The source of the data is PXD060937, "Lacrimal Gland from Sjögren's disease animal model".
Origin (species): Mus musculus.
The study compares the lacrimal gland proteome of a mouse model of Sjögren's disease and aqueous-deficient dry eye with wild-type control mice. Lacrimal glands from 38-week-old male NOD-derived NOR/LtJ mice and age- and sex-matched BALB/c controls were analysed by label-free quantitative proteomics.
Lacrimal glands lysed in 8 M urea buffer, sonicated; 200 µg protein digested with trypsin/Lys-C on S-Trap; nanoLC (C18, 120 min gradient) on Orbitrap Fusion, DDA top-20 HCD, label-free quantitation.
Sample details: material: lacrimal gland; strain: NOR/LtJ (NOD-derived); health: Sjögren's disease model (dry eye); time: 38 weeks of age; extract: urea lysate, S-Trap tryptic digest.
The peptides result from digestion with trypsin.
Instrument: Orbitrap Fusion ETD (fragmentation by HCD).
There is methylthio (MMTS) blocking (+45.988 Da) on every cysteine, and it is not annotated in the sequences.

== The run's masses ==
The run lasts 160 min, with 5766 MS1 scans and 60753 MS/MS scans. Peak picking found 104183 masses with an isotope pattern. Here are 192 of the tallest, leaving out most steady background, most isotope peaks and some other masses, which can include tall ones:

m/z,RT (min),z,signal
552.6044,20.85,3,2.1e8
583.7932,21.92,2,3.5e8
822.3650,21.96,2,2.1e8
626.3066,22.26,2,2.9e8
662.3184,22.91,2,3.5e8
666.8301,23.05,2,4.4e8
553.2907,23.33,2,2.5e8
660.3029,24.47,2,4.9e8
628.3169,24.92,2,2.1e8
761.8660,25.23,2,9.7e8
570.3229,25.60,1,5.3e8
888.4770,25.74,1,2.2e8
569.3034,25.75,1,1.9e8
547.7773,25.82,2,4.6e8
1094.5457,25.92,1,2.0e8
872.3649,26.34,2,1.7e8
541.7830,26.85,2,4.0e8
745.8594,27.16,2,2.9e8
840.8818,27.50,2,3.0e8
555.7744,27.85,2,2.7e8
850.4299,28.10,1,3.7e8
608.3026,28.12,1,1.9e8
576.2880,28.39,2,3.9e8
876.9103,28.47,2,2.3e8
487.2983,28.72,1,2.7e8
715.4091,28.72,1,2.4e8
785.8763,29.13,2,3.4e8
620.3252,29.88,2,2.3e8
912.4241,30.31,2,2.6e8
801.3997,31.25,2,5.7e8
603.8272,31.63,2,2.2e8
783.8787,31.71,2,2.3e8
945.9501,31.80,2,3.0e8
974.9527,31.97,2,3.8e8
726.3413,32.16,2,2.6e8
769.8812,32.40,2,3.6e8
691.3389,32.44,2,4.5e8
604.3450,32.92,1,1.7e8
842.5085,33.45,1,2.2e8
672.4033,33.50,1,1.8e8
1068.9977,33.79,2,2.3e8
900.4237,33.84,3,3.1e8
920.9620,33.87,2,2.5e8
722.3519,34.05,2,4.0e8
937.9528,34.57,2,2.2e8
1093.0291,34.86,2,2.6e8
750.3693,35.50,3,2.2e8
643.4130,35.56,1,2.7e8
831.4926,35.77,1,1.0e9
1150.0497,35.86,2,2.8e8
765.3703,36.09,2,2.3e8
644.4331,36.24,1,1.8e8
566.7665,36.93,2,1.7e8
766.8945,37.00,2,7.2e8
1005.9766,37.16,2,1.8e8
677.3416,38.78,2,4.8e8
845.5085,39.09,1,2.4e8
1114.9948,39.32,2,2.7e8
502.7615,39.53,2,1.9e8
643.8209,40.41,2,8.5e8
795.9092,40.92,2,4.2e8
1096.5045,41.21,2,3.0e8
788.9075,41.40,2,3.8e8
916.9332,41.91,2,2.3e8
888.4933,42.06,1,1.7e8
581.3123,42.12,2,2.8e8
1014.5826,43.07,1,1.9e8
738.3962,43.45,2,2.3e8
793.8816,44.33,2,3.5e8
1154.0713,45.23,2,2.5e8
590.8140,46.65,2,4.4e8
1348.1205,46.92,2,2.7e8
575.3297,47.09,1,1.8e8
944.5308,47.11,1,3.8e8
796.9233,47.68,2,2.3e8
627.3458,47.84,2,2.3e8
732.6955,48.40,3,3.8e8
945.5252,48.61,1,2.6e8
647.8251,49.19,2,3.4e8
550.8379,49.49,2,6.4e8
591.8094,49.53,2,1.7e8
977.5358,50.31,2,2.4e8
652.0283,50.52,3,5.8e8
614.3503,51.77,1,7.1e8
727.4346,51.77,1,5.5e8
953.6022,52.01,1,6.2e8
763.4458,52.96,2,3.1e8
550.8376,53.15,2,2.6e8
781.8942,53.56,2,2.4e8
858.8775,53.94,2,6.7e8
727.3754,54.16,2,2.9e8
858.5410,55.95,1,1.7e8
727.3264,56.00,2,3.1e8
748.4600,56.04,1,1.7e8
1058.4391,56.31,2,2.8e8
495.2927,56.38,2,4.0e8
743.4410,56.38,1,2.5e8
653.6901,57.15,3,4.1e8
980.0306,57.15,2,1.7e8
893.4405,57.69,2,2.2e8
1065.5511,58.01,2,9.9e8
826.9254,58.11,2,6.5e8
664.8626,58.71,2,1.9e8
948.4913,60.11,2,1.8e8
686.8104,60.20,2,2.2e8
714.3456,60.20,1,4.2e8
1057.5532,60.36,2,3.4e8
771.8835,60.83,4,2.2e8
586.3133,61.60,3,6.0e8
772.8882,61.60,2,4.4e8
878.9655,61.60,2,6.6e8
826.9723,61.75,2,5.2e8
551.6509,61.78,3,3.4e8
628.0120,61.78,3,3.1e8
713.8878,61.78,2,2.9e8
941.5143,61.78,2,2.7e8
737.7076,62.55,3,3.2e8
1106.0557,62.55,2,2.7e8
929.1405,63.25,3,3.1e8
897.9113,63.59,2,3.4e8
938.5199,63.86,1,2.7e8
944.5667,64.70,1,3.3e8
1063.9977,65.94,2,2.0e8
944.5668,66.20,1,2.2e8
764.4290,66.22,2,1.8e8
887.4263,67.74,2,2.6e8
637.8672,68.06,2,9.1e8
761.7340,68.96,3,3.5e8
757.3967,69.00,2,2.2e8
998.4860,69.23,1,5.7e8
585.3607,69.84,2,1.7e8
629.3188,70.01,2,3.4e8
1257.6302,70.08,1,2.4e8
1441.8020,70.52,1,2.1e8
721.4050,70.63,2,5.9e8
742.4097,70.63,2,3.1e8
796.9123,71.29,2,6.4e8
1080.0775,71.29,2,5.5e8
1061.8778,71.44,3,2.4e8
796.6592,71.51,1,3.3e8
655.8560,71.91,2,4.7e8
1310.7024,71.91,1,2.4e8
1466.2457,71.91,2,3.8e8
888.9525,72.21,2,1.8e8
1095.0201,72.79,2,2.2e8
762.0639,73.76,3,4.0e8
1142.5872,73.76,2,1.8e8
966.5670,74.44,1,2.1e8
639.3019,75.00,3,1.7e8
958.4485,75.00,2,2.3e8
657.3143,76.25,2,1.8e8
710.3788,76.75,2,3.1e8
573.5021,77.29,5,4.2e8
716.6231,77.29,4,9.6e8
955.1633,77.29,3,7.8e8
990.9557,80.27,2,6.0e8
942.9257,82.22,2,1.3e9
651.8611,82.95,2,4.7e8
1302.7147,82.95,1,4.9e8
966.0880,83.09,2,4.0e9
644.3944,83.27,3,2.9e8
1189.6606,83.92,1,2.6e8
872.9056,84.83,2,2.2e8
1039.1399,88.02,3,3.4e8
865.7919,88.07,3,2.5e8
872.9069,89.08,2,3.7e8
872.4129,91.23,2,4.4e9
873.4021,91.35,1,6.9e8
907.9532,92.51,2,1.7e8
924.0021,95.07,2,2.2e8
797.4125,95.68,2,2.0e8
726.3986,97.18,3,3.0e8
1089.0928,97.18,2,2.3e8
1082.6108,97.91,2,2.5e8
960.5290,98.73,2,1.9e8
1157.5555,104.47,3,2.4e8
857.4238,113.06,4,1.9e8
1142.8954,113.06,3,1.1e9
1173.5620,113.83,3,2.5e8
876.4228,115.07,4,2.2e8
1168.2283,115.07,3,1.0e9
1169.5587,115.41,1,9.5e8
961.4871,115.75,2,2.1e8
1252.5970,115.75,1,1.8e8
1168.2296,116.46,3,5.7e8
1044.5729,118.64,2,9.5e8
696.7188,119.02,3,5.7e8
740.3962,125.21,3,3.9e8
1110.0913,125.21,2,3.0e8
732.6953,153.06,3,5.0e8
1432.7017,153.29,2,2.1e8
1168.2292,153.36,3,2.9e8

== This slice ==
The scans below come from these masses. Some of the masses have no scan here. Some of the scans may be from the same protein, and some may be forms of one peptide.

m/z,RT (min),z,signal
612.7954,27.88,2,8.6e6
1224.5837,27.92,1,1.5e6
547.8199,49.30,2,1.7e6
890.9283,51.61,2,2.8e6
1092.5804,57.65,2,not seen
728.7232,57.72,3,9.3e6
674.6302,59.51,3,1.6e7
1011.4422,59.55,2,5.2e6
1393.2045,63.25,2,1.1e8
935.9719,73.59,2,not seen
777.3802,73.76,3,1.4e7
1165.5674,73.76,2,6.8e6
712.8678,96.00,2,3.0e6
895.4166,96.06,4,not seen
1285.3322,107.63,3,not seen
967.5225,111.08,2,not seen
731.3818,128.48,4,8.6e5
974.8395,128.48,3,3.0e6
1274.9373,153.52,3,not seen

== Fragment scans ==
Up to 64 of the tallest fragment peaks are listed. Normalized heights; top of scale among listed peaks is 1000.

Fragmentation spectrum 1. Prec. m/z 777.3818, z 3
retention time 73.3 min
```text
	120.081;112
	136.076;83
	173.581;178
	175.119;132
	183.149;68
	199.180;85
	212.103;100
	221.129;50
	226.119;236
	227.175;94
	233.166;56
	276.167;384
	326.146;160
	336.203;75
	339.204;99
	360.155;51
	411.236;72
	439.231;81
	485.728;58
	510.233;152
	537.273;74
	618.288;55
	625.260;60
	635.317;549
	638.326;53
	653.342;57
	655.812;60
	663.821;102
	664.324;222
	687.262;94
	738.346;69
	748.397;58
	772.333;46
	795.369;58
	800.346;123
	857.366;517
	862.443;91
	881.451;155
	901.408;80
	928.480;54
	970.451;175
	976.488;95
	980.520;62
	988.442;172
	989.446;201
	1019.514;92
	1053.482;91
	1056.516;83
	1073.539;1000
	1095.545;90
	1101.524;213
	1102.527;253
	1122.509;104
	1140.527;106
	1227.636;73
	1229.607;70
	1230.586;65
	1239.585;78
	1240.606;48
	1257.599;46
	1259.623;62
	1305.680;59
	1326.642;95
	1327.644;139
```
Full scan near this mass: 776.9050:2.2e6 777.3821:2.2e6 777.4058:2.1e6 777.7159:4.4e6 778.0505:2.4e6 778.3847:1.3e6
Candidate: VVHCSDLGLTSVPNNIPFDTR
Confidence: very strong
Next best: none in contention
Source protein: Asporin (Aspn, Q99MQ4)
Fragment assignments:
  120.081 imm(F)
  175.119 y1
  212.103 internal PN
  276.167 y2
  326.146 internal PNN
  336.203 b3
  360.155 internal PFD
  439.231 internal PNNI
  485.728 b9 2+
  537.273 y9 2+
  618.288 y5-NH3
  635.317 y5
  687.262 b6
  748.397 y6
  800.346 b7
  857.366 b8
  862.443 y7
  970.451 b9
  976.488 y8
  1053.482 b10-H2O
  1056.516 y9-NH3
  1073.539 y9
  1140.527 b11-H2O
  1229.607 a12
  1239.585 b12-H2O
  1257.599 b12

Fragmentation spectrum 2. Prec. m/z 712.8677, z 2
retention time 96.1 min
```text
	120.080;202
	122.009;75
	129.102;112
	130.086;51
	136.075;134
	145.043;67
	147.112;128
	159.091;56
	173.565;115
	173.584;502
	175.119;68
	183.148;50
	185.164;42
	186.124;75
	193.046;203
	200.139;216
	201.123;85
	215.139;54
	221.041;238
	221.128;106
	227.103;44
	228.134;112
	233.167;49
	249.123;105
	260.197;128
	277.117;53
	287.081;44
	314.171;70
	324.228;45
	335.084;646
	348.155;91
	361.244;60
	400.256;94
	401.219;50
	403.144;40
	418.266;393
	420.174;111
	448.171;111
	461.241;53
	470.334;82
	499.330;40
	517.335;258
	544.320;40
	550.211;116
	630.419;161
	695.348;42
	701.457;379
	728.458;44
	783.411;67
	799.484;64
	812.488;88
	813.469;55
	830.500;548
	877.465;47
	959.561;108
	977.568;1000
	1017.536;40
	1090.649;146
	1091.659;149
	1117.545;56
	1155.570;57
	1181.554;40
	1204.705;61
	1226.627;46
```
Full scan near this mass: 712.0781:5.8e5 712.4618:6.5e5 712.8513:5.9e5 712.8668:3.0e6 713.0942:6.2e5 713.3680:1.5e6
Candidate: CANLFEALVGTLK
Confidence: very strong
Next best: none in contention
Source protein: Costars family protein ABRACL (Abracl, Q4KML4)
Fragment assignments:
  120.080 imm(F)
  122.009 a1
  129.102 y1-H2O
  130.086 y1-NH3
  147.112 y1
  193.046 a2
  200.139 internal NL-CO
  215.139 internal TL
  221.041 b2
  228.134 internal NL
  249.123 internal FE-CO
  260.197 y2
  277.117 internal FE
  314.171 internal EAL
  335.084 b3
  348.155 internal FEA
  361.244 y3
  400.256 y4-H2O
  418.266 y4
  420.174 a4
  448.171 b4
  461.241 internal LFEA
  499.330 y5-H2O
  517.335 y5
  630.419 y6
  701.457 y7
  812.488 y8-H2O
  813.469 y8-NH3
  830.500 y8
  959.561 y9-H2O
  977.568 y9
  1090.649 y10
  1091.659 y10 iso1
  1204.705 y11

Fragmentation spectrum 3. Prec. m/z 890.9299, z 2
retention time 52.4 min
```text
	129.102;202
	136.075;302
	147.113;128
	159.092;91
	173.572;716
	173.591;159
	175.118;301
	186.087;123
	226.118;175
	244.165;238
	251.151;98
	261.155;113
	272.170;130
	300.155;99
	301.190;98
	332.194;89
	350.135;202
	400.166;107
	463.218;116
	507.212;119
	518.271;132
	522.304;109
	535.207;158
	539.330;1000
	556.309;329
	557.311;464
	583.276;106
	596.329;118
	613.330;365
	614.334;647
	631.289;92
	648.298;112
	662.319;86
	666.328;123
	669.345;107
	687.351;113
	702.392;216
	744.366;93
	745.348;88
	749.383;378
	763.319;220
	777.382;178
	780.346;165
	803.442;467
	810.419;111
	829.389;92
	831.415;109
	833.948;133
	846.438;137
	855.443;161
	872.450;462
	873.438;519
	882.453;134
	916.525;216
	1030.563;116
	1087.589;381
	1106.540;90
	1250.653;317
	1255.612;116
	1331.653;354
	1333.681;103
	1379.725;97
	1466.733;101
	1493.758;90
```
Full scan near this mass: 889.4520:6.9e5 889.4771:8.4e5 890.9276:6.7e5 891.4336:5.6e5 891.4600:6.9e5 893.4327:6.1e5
Candidate: GQESEYGNITYPPAVR
Confidence: very strong
Next best: none in contention
Source protein: Tyrosine-protein phosphatase non-receptor type 6 (Ptpn6, P29351)
Fragment assignments:
  136.075 imm(Y)
  175.118 y1
  186.087 b2
  350.135 internal EYG
  522.304 y5-NH3
  539.330 y5
  702.392 y6
  803.442 y7
  916.525 y8
  1030.563 y9
  1087.589 y10
  1250.653 y11
  1466.733 y13

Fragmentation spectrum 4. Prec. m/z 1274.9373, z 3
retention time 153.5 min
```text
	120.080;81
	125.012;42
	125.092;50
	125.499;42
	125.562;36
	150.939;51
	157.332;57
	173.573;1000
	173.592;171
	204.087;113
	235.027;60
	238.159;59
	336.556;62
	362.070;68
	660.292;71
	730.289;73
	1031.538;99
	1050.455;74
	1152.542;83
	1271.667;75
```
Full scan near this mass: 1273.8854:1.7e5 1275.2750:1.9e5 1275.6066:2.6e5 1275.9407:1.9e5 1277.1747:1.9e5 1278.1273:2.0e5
Candidate: not identified

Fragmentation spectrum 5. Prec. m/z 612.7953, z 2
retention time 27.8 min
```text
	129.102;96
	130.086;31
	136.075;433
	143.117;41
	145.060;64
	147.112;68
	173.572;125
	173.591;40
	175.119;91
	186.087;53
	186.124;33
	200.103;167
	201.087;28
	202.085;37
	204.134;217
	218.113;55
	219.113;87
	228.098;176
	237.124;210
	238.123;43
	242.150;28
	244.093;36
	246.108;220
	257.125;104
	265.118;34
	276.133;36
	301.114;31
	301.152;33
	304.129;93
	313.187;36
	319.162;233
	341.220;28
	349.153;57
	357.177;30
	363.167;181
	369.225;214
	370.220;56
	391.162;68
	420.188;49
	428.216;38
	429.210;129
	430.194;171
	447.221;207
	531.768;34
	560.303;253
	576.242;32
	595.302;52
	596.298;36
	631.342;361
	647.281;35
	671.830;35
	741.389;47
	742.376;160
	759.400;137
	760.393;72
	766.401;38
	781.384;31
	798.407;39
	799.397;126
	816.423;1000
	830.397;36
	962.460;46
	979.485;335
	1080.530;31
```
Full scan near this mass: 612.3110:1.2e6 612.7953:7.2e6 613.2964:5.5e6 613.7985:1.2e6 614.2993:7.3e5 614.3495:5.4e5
Candidate: SGTYGQALQDGK
Confidence: very strong
Next best: none in contention
Source protein: Predicted gene 12887 (Gm12887, B1AVM1)
Fragment assignments:
  129.102 y1-H2O
  130.086 y1-NH3
  136.075 imm(Y)
  145.060 b2
  147.112 y1
  186.087 internal GQ
  186.124 y2-H2O
  200.103 internal QA
  204.134 y2
  218.113 a3
  228.098 b3-H2O
  237.124 internal TY-CO
  242.150 internal LQ
  244.093 internal QD
  246.108 b3
  257.125 internal GQA
  265.118 internal TY
  301.114 internal QDG
  301.152 y3-H2O
  313.187 internal QAL
  319.162 y3
  349.153 internal YGQ
  357.177 internal LQD
  391.162 b4-H2O
  420.188 internal YGQA
  428.216 internal ALQD
  429.210 y4-H2O
  430.194 y4-NH3
  447.221 y4
  531.768 y10-H2O 2+
  560.303 y5
  576.242 b6-H2O
  631.342 y6
  647.281 b7-H2O
  741.389 y7-H2O
  742.376 y7-NH3
  759.400 y7
  798.407 y8-H2O
  799.397 y8-NH3
  816.423 y8
  962.460 y9-NH3
  979.485 y9
  1080.530 y10

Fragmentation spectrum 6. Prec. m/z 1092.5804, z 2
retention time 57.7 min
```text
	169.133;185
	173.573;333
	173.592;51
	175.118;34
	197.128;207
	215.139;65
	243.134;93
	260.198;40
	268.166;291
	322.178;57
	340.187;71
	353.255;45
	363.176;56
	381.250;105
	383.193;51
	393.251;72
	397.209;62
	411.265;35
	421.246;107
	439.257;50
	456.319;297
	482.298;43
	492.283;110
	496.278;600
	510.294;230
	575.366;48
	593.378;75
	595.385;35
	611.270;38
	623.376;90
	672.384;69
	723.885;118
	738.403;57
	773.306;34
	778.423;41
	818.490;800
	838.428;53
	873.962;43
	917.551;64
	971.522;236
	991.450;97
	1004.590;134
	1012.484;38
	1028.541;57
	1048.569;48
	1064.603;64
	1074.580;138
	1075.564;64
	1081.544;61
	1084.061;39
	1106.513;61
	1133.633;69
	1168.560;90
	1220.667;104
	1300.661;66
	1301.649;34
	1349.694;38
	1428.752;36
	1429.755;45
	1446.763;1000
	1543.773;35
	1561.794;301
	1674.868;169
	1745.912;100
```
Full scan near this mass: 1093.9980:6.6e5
Candidate: ELPVALDPESESVPQHPVIK
Confidence: very strong
Next best: none in contention
Source protein: Predicted gene 12887 (Gm12887, B1AVM1)
Fragment assignments:
  169.133 internal PV-CO
  197.128 internal PV
  215.139 a2
  243.134 b2
  260.198 y2
  268.166 internal PVA
  322.178 b3-H2O
  340.187 b3
  363.176 internal PQH
  381.250 internal LPVA
  397.209 internal ALDP
  421.246 b4-H2O
  439.257 b4
  456.319 y4
  482.298 a5
  492.283 b5-H2O
  496.278 internal PVALD
  510.294 b5
  593.378 y5
  595.385 a6
  623.376 b6
  672.384 internal PQHPVI
  723.885 y13 2+
  738.403 b7
  818.490 y7
  917.551 y8
  971.522 y18 2+
  1004.590 y9
  1084.061 parent-NH3 2+
  1133.633 y10
  1220.667 y11
  1428.752 y13-H2O
  1429.755 y13-H2O iso1
  1446.763 y13
  1543.773 y14-H2O
  1561.794 y14
  1674.868 y15
  1745.912 y16

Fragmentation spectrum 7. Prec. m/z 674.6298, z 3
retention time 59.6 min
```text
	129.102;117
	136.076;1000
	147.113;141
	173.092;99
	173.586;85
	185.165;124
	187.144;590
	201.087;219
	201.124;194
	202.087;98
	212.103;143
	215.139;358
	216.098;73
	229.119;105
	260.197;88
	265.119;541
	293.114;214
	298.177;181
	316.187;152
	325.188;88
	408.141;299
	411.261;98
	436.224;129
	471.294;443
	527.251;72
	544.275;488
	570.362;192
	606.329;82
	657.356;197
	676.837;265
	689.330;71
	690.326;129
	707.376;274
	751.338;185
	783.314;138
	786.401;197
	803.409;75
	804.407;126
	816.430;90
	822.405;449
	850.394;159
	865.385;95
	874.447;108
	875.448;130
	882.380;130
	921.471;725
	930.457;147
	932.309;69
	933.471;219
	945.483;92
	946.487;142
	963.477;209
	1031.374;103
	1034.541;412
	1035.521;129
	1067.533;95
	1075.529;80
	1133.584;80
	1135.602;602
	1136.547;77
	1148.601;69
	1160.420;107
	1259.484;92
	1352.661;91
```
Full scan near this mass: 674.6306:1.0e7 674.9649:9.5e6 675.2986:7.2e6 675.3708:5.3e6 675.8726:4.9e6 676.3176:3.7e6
Candidate: YEDICPSTHNMDVPNIK
Confidence: very strong
Next best: none in contention
Source protein: Eukaryotic translation initiation factor 5A-1 (Eif5a, P63242) (or a close relative)
Fragment assignments:
  129.102 y1-H2O
  136.076 imm(Y)
  147.113 y1
  260.197 y2
  265.119 a2
  293.114 b2
  325.188 internal PNI
  408.141 b3
  471.294 y4
  570.362 y5
  676.837 y12 2+
  751.338 y13 2+
  816.430 y7
  865.385 y15 2+
  1067.533 y9
  1352.661 y12
Probably mixed in: TLTIVDTGIGMTK, charge 2, m/z 675.37; its peaks: b2 215.139, b3 316.187, y4 436.224, y6 606.329, y7 707.376, y8 822.405, y9 921.471, y11 1135.602

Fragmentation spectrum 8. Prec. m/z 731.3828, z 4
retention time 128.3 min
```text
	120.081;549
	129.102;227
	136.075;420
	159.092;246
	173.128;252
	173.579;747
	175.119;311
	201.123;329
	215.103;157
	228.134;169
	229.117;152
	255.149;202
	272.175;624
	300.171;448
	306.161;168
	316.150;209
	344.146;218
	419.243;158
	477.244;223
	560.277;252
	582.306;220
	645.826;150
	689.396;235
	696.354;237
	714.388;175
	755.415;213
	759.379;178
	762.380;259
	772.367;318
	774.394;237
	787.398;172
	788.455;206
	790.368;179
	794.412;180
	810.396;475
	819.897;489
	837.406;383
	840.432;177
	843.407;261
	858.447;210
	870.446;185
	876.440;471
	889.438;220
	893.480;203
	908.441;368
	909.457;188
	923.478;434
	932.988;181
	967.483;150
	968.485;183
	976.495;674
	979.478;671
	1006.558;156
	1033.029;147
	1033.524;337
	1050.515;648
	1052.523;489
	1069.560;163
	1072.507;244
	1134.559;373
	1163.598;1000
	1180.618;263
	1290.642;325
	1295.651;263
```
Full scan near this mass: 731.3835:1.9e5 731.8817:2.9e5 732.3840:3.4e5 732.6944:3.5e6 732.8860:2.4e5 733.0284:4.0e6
Candidate: VDTMIVQAISLLDDLDKELNNYIMR
Confidence: very strong
Next best: none in contention
Source protein: Nucleolar protein 58 (Nop58, Q6DFW4)
Fragment assignments:
  136.075 imm(Y)
  173.128 internal IS-CO
  175.119 y1
  201.123 internal IS
  215.103 b2
  228.134 internal VQ
  229.117 internal LD
  306.161 y2
  316.150 b3
  344.146 internal LDD
  419.243 y3
  560.277 b5
  582.306 y4
  696.354 y5
  762.380 y12 2+
  787.398 b7
  810.396 y6
  819.897 y13 2+
  840.432 b8-H2O
  858.447 b8
  876.440 y14 2+
  923.478 y7
  932.988 y15 2+
  967.483 y16-H2O 2+
  976.495 y16 2+
  1033.029 y17 2+
  1033.524 y17 2+ iso1
  1052.523 y8
  1163.598 y9-NH3
  1180.618 y9
  1295.651 y10

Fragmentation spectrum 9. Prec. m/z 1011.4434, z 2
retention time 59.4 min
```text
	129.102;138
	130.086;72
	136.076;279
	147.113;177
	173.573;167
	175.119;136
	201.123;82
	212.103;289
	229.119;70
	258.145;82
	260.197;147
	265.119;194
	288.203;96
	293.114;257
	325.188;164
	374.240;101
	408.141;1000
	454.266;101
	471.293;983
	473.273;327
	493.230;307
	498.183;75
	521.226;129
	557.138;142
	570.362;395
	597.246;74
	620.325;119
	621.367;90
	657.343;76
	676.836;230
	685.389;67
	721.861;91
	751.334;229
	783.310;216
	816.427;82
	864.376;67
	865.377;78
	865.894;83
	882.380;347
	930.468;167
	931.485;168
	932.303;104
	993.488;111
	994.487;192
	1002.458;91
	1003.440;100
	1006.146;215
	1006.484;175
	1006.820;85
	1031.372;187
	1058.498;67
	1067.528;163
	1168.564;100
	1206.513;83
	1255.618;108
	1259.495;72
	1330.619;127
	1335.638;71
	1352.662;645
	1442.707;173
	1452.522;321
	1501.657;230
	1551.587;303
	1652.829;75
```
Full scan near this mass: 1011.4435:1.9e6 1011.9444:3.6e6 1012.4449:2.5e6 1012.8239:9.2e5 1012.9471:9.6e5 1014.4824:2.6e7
Same neutral mass as scan 7, at another charge and at about the same time. Shared peaks include that scan's y2, y4, y5, y7, y9, y12, y12 2+ and y13 2+.
Candidate: YEDICPSTHNMDVPNIK
Confidence: very strong
Next best: none in contention
Source protein: Eukaryotic translation initiation factor 5A-1 (Eif5a, P63242) (or a close relative)
Fragment assignments:
  129.102 y1-H2O
  130.086 y1-NH3
  136.076 imm(Y)
  147.113 y1
  201.123 internal DI-CO
  212.103 internal PN
  229.119 internal DI
  260.197 y2
  265.119 a2
  293.114 b2
  325.188 internal PNI
  374.240 y3
  408.141 b3
  454.266 y4-NH3
  471.293 y4
  493.230 a4
  521.226 b4
  570.362 y5
  676.836 y12 2+
  685.389 y6
  751.334 y13 2+
  816.427 y7
  930.468 y8
  1067.528 y9
  1168.564 y10
  1255.618 y11
  1335.638 y12-NH3
  1352.662 y12
  1452.522 b12
  1501.657 y13
  1551.587 b13

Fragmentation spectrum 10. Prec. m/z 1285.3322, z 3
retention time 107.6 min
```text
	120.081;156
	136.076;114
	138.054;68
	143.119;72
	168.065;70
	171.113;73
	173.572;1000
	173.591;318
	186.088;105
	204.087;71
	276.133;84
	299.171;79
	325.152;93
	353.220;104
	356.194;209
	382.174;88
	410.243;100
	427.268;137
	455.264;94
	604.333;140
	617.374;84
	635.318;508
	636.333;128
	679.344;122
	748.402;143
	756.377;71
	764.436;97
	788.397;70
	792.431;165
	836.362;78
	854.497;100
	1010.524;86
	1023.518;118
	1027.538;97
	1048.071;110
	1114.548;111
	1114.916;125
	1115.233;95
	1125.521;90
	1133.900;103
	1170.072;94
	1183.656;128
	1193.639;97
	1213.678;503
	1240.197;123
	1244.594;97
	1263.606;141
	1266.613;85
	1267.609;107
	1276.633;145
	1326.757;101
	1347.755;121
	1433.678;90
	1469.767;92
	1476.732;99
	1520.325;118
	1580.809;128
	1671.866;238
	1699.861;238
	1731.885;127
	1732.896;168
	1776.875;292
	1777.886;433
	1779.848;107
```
Candidate: GLQGVGPGCTDETLLSAIASALHTSTLPITGQLSAAVEK isolated at M+1
Confidence: strong
Next best: none in contention
Source protein: Methyl-CpG-binding domain protein 3 (Mbd3, Q9Z2D8)
Fragment assignments:
  143.119 a2
  171.113 b2
  299.171 b3
  356.194 b4
  427.268 a5
  455.264 b5
  604.333 y6
  1048.071 y21 2+
  1170.072 b24 2+
  1183.656 y24 2+
  1213.678 y12
  1240.197 y25 2+
  1326.757 y13
  1699.861 y34 2+
  1777.886 y36 2+

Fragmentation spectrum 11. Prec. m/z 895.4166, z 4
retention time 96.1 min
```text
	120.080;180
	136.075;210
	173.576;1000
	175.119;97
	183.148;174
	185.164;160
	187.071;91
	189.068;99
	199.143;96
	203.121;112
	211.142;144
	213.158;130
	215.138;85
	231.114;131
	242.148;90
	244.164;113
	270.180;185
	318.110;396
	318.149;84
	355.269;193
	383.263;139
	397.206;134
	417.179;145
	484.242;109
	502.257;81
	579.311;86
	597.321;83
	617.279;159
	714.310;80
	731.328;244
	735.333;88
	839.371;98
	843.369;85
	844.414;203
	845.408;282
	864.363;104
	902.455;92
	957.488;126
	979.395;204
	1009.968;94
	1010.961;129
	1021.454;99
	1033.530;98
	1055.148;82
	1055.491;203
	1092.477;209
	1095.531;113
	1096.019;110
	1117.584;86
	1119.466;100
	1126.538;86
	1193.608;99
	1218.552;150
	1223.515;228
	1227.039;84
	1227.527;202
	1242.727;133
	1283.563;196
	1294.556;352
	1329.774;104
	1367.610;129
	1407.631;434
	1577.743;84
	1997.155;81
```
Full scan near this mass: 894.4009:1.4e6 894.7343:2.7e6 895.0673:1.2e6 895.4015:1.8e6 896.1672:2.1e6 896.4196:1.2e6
Candidate: MGEVPLADSILCDGLTDAFHNYHMGITAENVAK
Confidence: strong
Next best: none in contention
Source protein: Acetyl-CoA acetyltransferase, cytosolic (Acat2, Q8CAY6)
Fragment assignments:
  120.080 imm(F)
  136.075 imm(Y)
  189.068 b2
  318.110 b3
  417.179 b4
  1009.968 y18 2+
  1033.530 y10
  1227.039 y22 2+
  1283.563 y23 2+

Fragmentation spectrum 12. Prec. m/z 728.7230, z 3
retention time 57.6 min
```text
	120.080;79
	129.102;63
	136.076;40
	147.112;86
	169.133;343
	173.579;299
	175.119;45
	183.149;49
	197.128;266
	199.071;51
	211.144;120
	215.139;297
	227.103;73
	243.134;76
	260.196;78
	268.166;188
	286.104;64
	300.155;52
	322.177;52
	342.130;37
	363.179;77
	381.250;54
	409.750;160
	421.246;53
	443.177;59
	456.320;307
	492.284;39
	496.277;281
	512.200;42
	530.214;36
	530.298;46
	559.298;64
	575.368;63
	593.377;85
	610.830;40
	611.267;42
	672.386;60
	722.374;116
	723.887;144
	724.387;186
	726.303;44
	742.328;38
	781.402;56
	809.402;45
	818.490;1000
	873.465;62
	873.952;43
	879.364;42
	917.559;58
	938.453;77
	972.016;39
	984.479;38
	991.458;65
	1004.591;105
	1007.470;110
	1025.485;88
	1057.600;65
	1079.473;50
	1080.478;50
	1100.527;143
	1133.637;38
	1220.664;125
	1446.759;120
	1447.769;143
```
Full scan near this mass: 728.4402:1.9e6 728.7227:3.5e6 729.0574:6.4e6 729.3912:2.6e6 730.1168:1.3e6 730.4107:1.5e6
The same neutral mass as scan 6, in a different charge state and at about the same time. Shared peaks include that scan's y5, y7, y8, y9, y10, y11, y13 and y13 2+.
Candidate: ELPVALDPESESVPQHPVIK
Confidence: very strong
Next best: none in contention
Source protein: Predicted gene 12887 (Gm12887, B1AVM1)
Fragment assignments:
  129.102 y1-H2O
  147.112 y1
  169.133 internal PV-CO
  183.149 internal LP-CO
  197.128 internal PV
  211.144 internal LP
  215.139 a2
  227.103 internal PE
  243.134 b2
  260.196 y2
  268.166 internal PVA
  300.155 internal ALD
  322.177 b3-H2O
  342.130 internal DPE
  363.179 internal PQH
  381.250 internal LPVA
  409.750 y7 2+
  421.246 b4-H2O
  443.177 internal PESE
  456.320 y4
  492.284 b5-H2O
  496.277 internal PVALD
  530.214 internal PESES
  559.298 internal PQHPV
  593.377 y5
  610.830 y11 2+
  672.386 internal PQHPVI
  723.887 y13 2+
  724.387 y13 2+ iso1
  781.402 y14 2+
  818.490 y7
  873.465 y16 2+
  917.559 y8
  1004.591 y9
  1133.637 y10
  1220.664 y11
  1446.759 y13
  1447.769 y13 iso1

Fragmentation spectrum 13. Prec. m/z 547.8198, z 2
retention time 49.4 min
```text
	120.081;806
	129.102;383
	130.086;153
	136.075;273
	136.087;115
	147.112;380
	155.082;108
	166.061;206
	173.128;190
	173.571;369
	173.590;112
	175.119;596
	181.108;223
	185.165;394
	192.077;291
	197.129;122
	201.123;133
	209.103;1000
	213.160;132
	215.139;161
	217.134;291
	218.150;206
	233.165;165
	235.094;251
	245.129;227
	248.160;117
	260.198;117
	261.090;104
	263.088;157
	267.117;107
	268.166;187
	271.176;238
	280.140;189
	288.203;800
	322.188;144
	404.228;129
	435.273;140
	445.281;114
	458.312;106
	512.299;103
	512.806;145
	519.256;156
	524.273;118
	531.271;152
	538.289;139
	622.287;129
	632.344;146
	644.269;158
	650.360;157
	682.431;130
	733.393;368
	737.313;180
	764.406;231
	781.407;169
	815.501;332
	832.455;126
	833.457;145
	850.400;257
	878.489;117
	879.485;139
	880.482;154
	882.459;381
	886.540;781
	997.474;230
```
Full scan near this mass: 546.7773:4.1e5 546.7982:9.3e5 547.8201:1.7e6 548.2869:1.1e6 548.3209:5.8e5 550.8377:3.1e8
Candidate: AHAGSLLNLAK
Confidence: very strong
Next best: none in contention
Source protein: Nucleolar protein 58 (Nop58, Q6DFW4)
Fragment assignments:
  129.102 y1-H2O
  130.086 y1-NH3
  147.112 y1
  181.108 a2
  201.123 y2-NH3
  209.103 b2
  218.150 y2
  280.140 b3
  445.281 y4
  512.299 y10 2+
  632.344 b7-H2O
  650.360 b7
  764.406 b8
  815.501 y8
  886.540 y9

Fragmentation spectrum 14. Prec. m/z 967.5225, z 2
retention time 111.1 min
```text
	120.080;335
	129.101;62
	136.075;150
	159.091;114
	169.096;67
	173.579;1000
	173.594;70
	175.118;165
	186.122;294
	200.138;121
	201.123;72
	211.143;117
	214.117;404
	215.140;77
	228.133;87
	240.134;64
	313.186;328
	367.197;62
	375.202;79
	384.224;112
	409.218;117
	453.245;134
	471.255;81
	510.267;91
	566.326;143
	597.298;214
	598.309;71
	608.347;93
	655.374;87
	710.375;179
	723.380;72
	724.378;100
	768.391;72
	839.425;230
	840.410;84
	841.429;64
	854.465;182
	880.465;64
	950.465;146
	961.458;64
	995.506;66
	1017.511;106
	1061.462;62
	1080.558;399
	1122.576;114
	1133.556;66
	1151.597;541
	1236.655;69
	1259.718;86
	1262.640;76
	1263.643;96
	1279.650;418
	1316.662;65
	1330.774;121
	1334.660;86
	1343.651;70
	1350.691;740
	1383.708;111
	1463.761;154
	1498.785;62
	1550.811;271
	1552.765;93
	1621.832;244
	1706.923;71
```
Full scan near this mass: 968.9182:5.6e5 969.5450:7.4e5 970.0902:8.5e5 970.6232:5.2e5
Candidate: NVVASLAQALQELSTSFR
Confidence: very strong
Next best: none in contention
Source protein: Syntaxin-16 (Stx16, Q8BVI5)
Fragment assignments:
  120.080 imm(F)
  175.118 y1
  186.122 a2
  201.123 internal SL
  214.117 b2
  313.186 b3
  367.197 b4-NH3
  384.224 b4
  409.218 y3
  453.245 b5-H2O
  471.255 b5
  510.267 y4
  566.326 b6-H2O
  597.298 y5
  655.374 b7
  710.375 y6
  723.380 y13-H2O 2+
  839.425 y7
  854.465 b9
  950.465 y8-NH3
  1080.558 y9
  1151.597 y10
  1262.640 y11-NH3
  1263.643 y11-NH3 iso1
  1279.650 y11
  1350.691 y12
  1463.761 y13
  1550.811 y14
  1621.832 y15

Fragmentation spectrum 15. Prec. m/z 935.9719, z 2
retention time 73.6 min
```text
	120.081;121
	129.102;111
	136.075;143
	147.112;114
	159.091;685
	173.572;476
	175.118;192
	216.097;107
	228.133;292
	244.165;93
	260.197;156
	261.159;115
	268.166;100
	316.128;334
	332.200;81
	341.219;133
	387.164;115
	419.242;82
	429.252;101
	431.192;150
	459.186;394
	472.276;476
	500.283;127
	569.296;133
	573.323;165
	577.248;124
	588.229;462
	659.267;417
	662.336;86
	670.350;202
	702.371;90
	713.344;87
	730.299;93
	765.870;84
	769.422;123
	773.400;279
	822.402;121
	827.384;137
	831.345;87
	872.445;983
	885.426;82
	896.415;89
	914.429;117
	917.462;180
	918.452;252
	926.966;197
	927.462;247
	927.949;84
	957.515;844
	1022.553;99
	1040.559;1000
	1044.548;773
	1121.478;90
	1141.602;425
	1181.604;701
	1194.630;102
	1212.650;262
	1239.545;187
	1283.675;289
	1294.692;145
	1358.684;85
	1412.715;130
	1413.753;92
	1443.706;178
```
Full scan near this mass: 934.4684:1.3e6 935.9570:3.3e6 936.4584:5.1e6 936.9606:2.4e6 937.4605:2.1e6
Candidate: LNLSCIHSPVVNELMR
Confidence: very strong
Next best: none in contention
Source protein: Nucleolar protein 58 (Nop58, Q6DFW4)
Fragment assignments:
  175.118 y1
  228.133 b2
  341.219 b3
  419.242 y3
  577.248 b5
  662.336 y5
  713.344 y12-H2O 2+
  765.870 y13 2+
  822.402 y14 2+
  827.384 b7
  896.415 b8-H2O
  914.429 b8
  926.966 parent-H2O 2+
  927.462 parent-NH3 2+
  957.515 y8
  1044.548 y9
  1181.604 y10
  1294.692 y11
  1443.706 y12

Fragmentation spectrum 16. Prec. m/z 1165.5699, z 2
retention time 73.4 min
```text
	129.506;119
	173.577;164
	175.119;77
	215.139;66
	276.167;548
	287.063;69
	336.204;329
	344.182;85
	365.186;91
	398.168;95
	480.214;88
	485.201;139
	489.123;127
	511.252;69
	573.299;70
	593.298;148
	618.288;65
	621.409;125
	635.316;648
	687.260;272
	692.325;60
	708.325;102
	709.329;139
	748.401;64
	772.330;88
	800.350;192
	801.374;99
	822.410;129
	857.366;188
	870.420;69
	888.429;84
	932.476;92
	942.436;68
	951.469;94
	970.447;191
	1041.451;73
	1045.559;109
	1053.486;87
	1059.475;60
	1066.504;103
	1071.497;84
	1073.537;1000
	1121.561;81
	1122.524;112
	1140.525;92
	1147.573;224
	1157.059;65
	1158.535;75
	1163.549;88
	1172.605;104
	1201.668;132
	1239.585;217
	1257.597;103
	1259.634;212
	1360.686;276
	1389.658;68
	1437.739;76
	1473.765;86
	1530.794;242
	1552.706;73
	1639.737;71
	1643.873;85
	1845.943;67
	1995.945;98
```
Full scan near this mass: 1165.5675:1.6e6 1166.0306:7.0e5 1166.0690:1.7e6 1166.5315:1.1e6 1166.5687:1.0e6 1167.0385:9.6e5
The same neutral mass as scan 1, at another charge and at about the same time. Shared peaks include scan 1's b8, b9, b12, y1, y2, y5, y6 and y9.
Candidate: VVHCSDLGLTSVPNNIPFDTR
Confidence: very strong
Next best: none in contention
Source protein: Asporin (Aspn, Q99MQ4)
Fragment assignments:
  175.119 y1
  215.139 internal LT
  276.167 y2
  287.063 internal HC
  336.204 b3
  485.201 b4
  489.123 internal HCSD
  618.288 y5-NH3
  635.316 y5
  687.260 b6
  748.401 y6
  800.350 b7
  857.366 b8
  888.429 b17-NH3 2+
  970.447 b9
  1053.486 b10-H2O
  1066.504 y19 2+
  1071.497 b10
  1073.537 y9
  1140.525 b11-H2O
  1157.059 parent-NH3 2+
  1158.535 b11
  1172.605 y10
  1239.585 b12-H2O
  1257.597 b12
  1259.634 y11
  1360.686 y12
  1473.765 y13
  1530.794 y14
  1643.873 y15
  1845.943 y17

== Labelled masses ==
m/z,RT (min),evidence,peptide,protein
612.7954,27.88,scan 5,SGTYGQALQDGK,Predicted gene 12887 (B1AVM1)
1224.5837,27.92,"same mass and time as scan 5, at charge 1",SGTYGQALQDGK,Predicted gene 12887 (B1AVM1)
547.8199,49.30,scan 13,AHAGSLLNLAK,Nop58
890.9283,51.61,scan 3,GQESEYGNITYPPAVR,Ptpn6
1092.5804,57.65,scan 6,ELPVALDPESESVPQHPVIK,Predicted gene 12887 (B1AVM1)
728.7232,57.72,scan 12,ELPVALDPESESVPQHPVIK,Predicted gene 12887 (B1AVM1)
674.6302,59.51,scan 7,YEDICPSTHNMDVPNIK,Eif5a (or a close relative)
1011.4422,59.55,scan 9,YEDICPSTHNMDVPNIK,Eif5a (or a close relative)
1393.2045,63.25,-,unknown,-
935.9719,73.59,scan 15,LNLSCIHSPVVNELMR,Nop58
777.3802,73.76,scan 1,VVHCSDLGLTSVPNNIPFDTR,Aspn
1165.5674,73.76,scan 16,VVHCSDLGLTSVPNNIPFDTR,Aspn
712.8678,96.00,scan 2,CANLFEALVGTLK,Abracl
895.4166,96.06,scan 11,MGEVPLADSILCDGLTDAFHNYHMGITAENVAK,Acat2
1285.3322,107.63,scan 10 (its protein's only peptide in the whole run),GLQGVGPGCTDETLLSAIASALHTSTLPITGQLSAAVEK isolated at M+1,Mbd3 (rests on one peptide)
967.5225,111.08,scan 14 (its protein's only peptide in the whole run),NVVASLAQALQELSTSFR,Stx16 (rests on one peptide)
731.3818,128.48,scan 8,VDTMIVQAISLLDDLDKELNNYIMR,Nop58
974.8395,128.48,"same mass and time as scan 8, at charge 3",VDTMIVQAISLLDDLDKELNNYIMR,Nop58
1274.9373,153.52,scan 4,unknown,-

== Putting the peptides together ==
- Scans 5, 6 and 12: 2 peptides of Predicted gene 12887 (Gm12887, B1AVM1). These scans cover residues 22-41 and 62-73 of its 119 residues.
- Scans 8, 13 and 15: 3 peptides of Nucleolar protein 58 (Nop58, Q6DFW4). These scans cover residues 102-117, 158-182 and 300-310 of its 536 residues.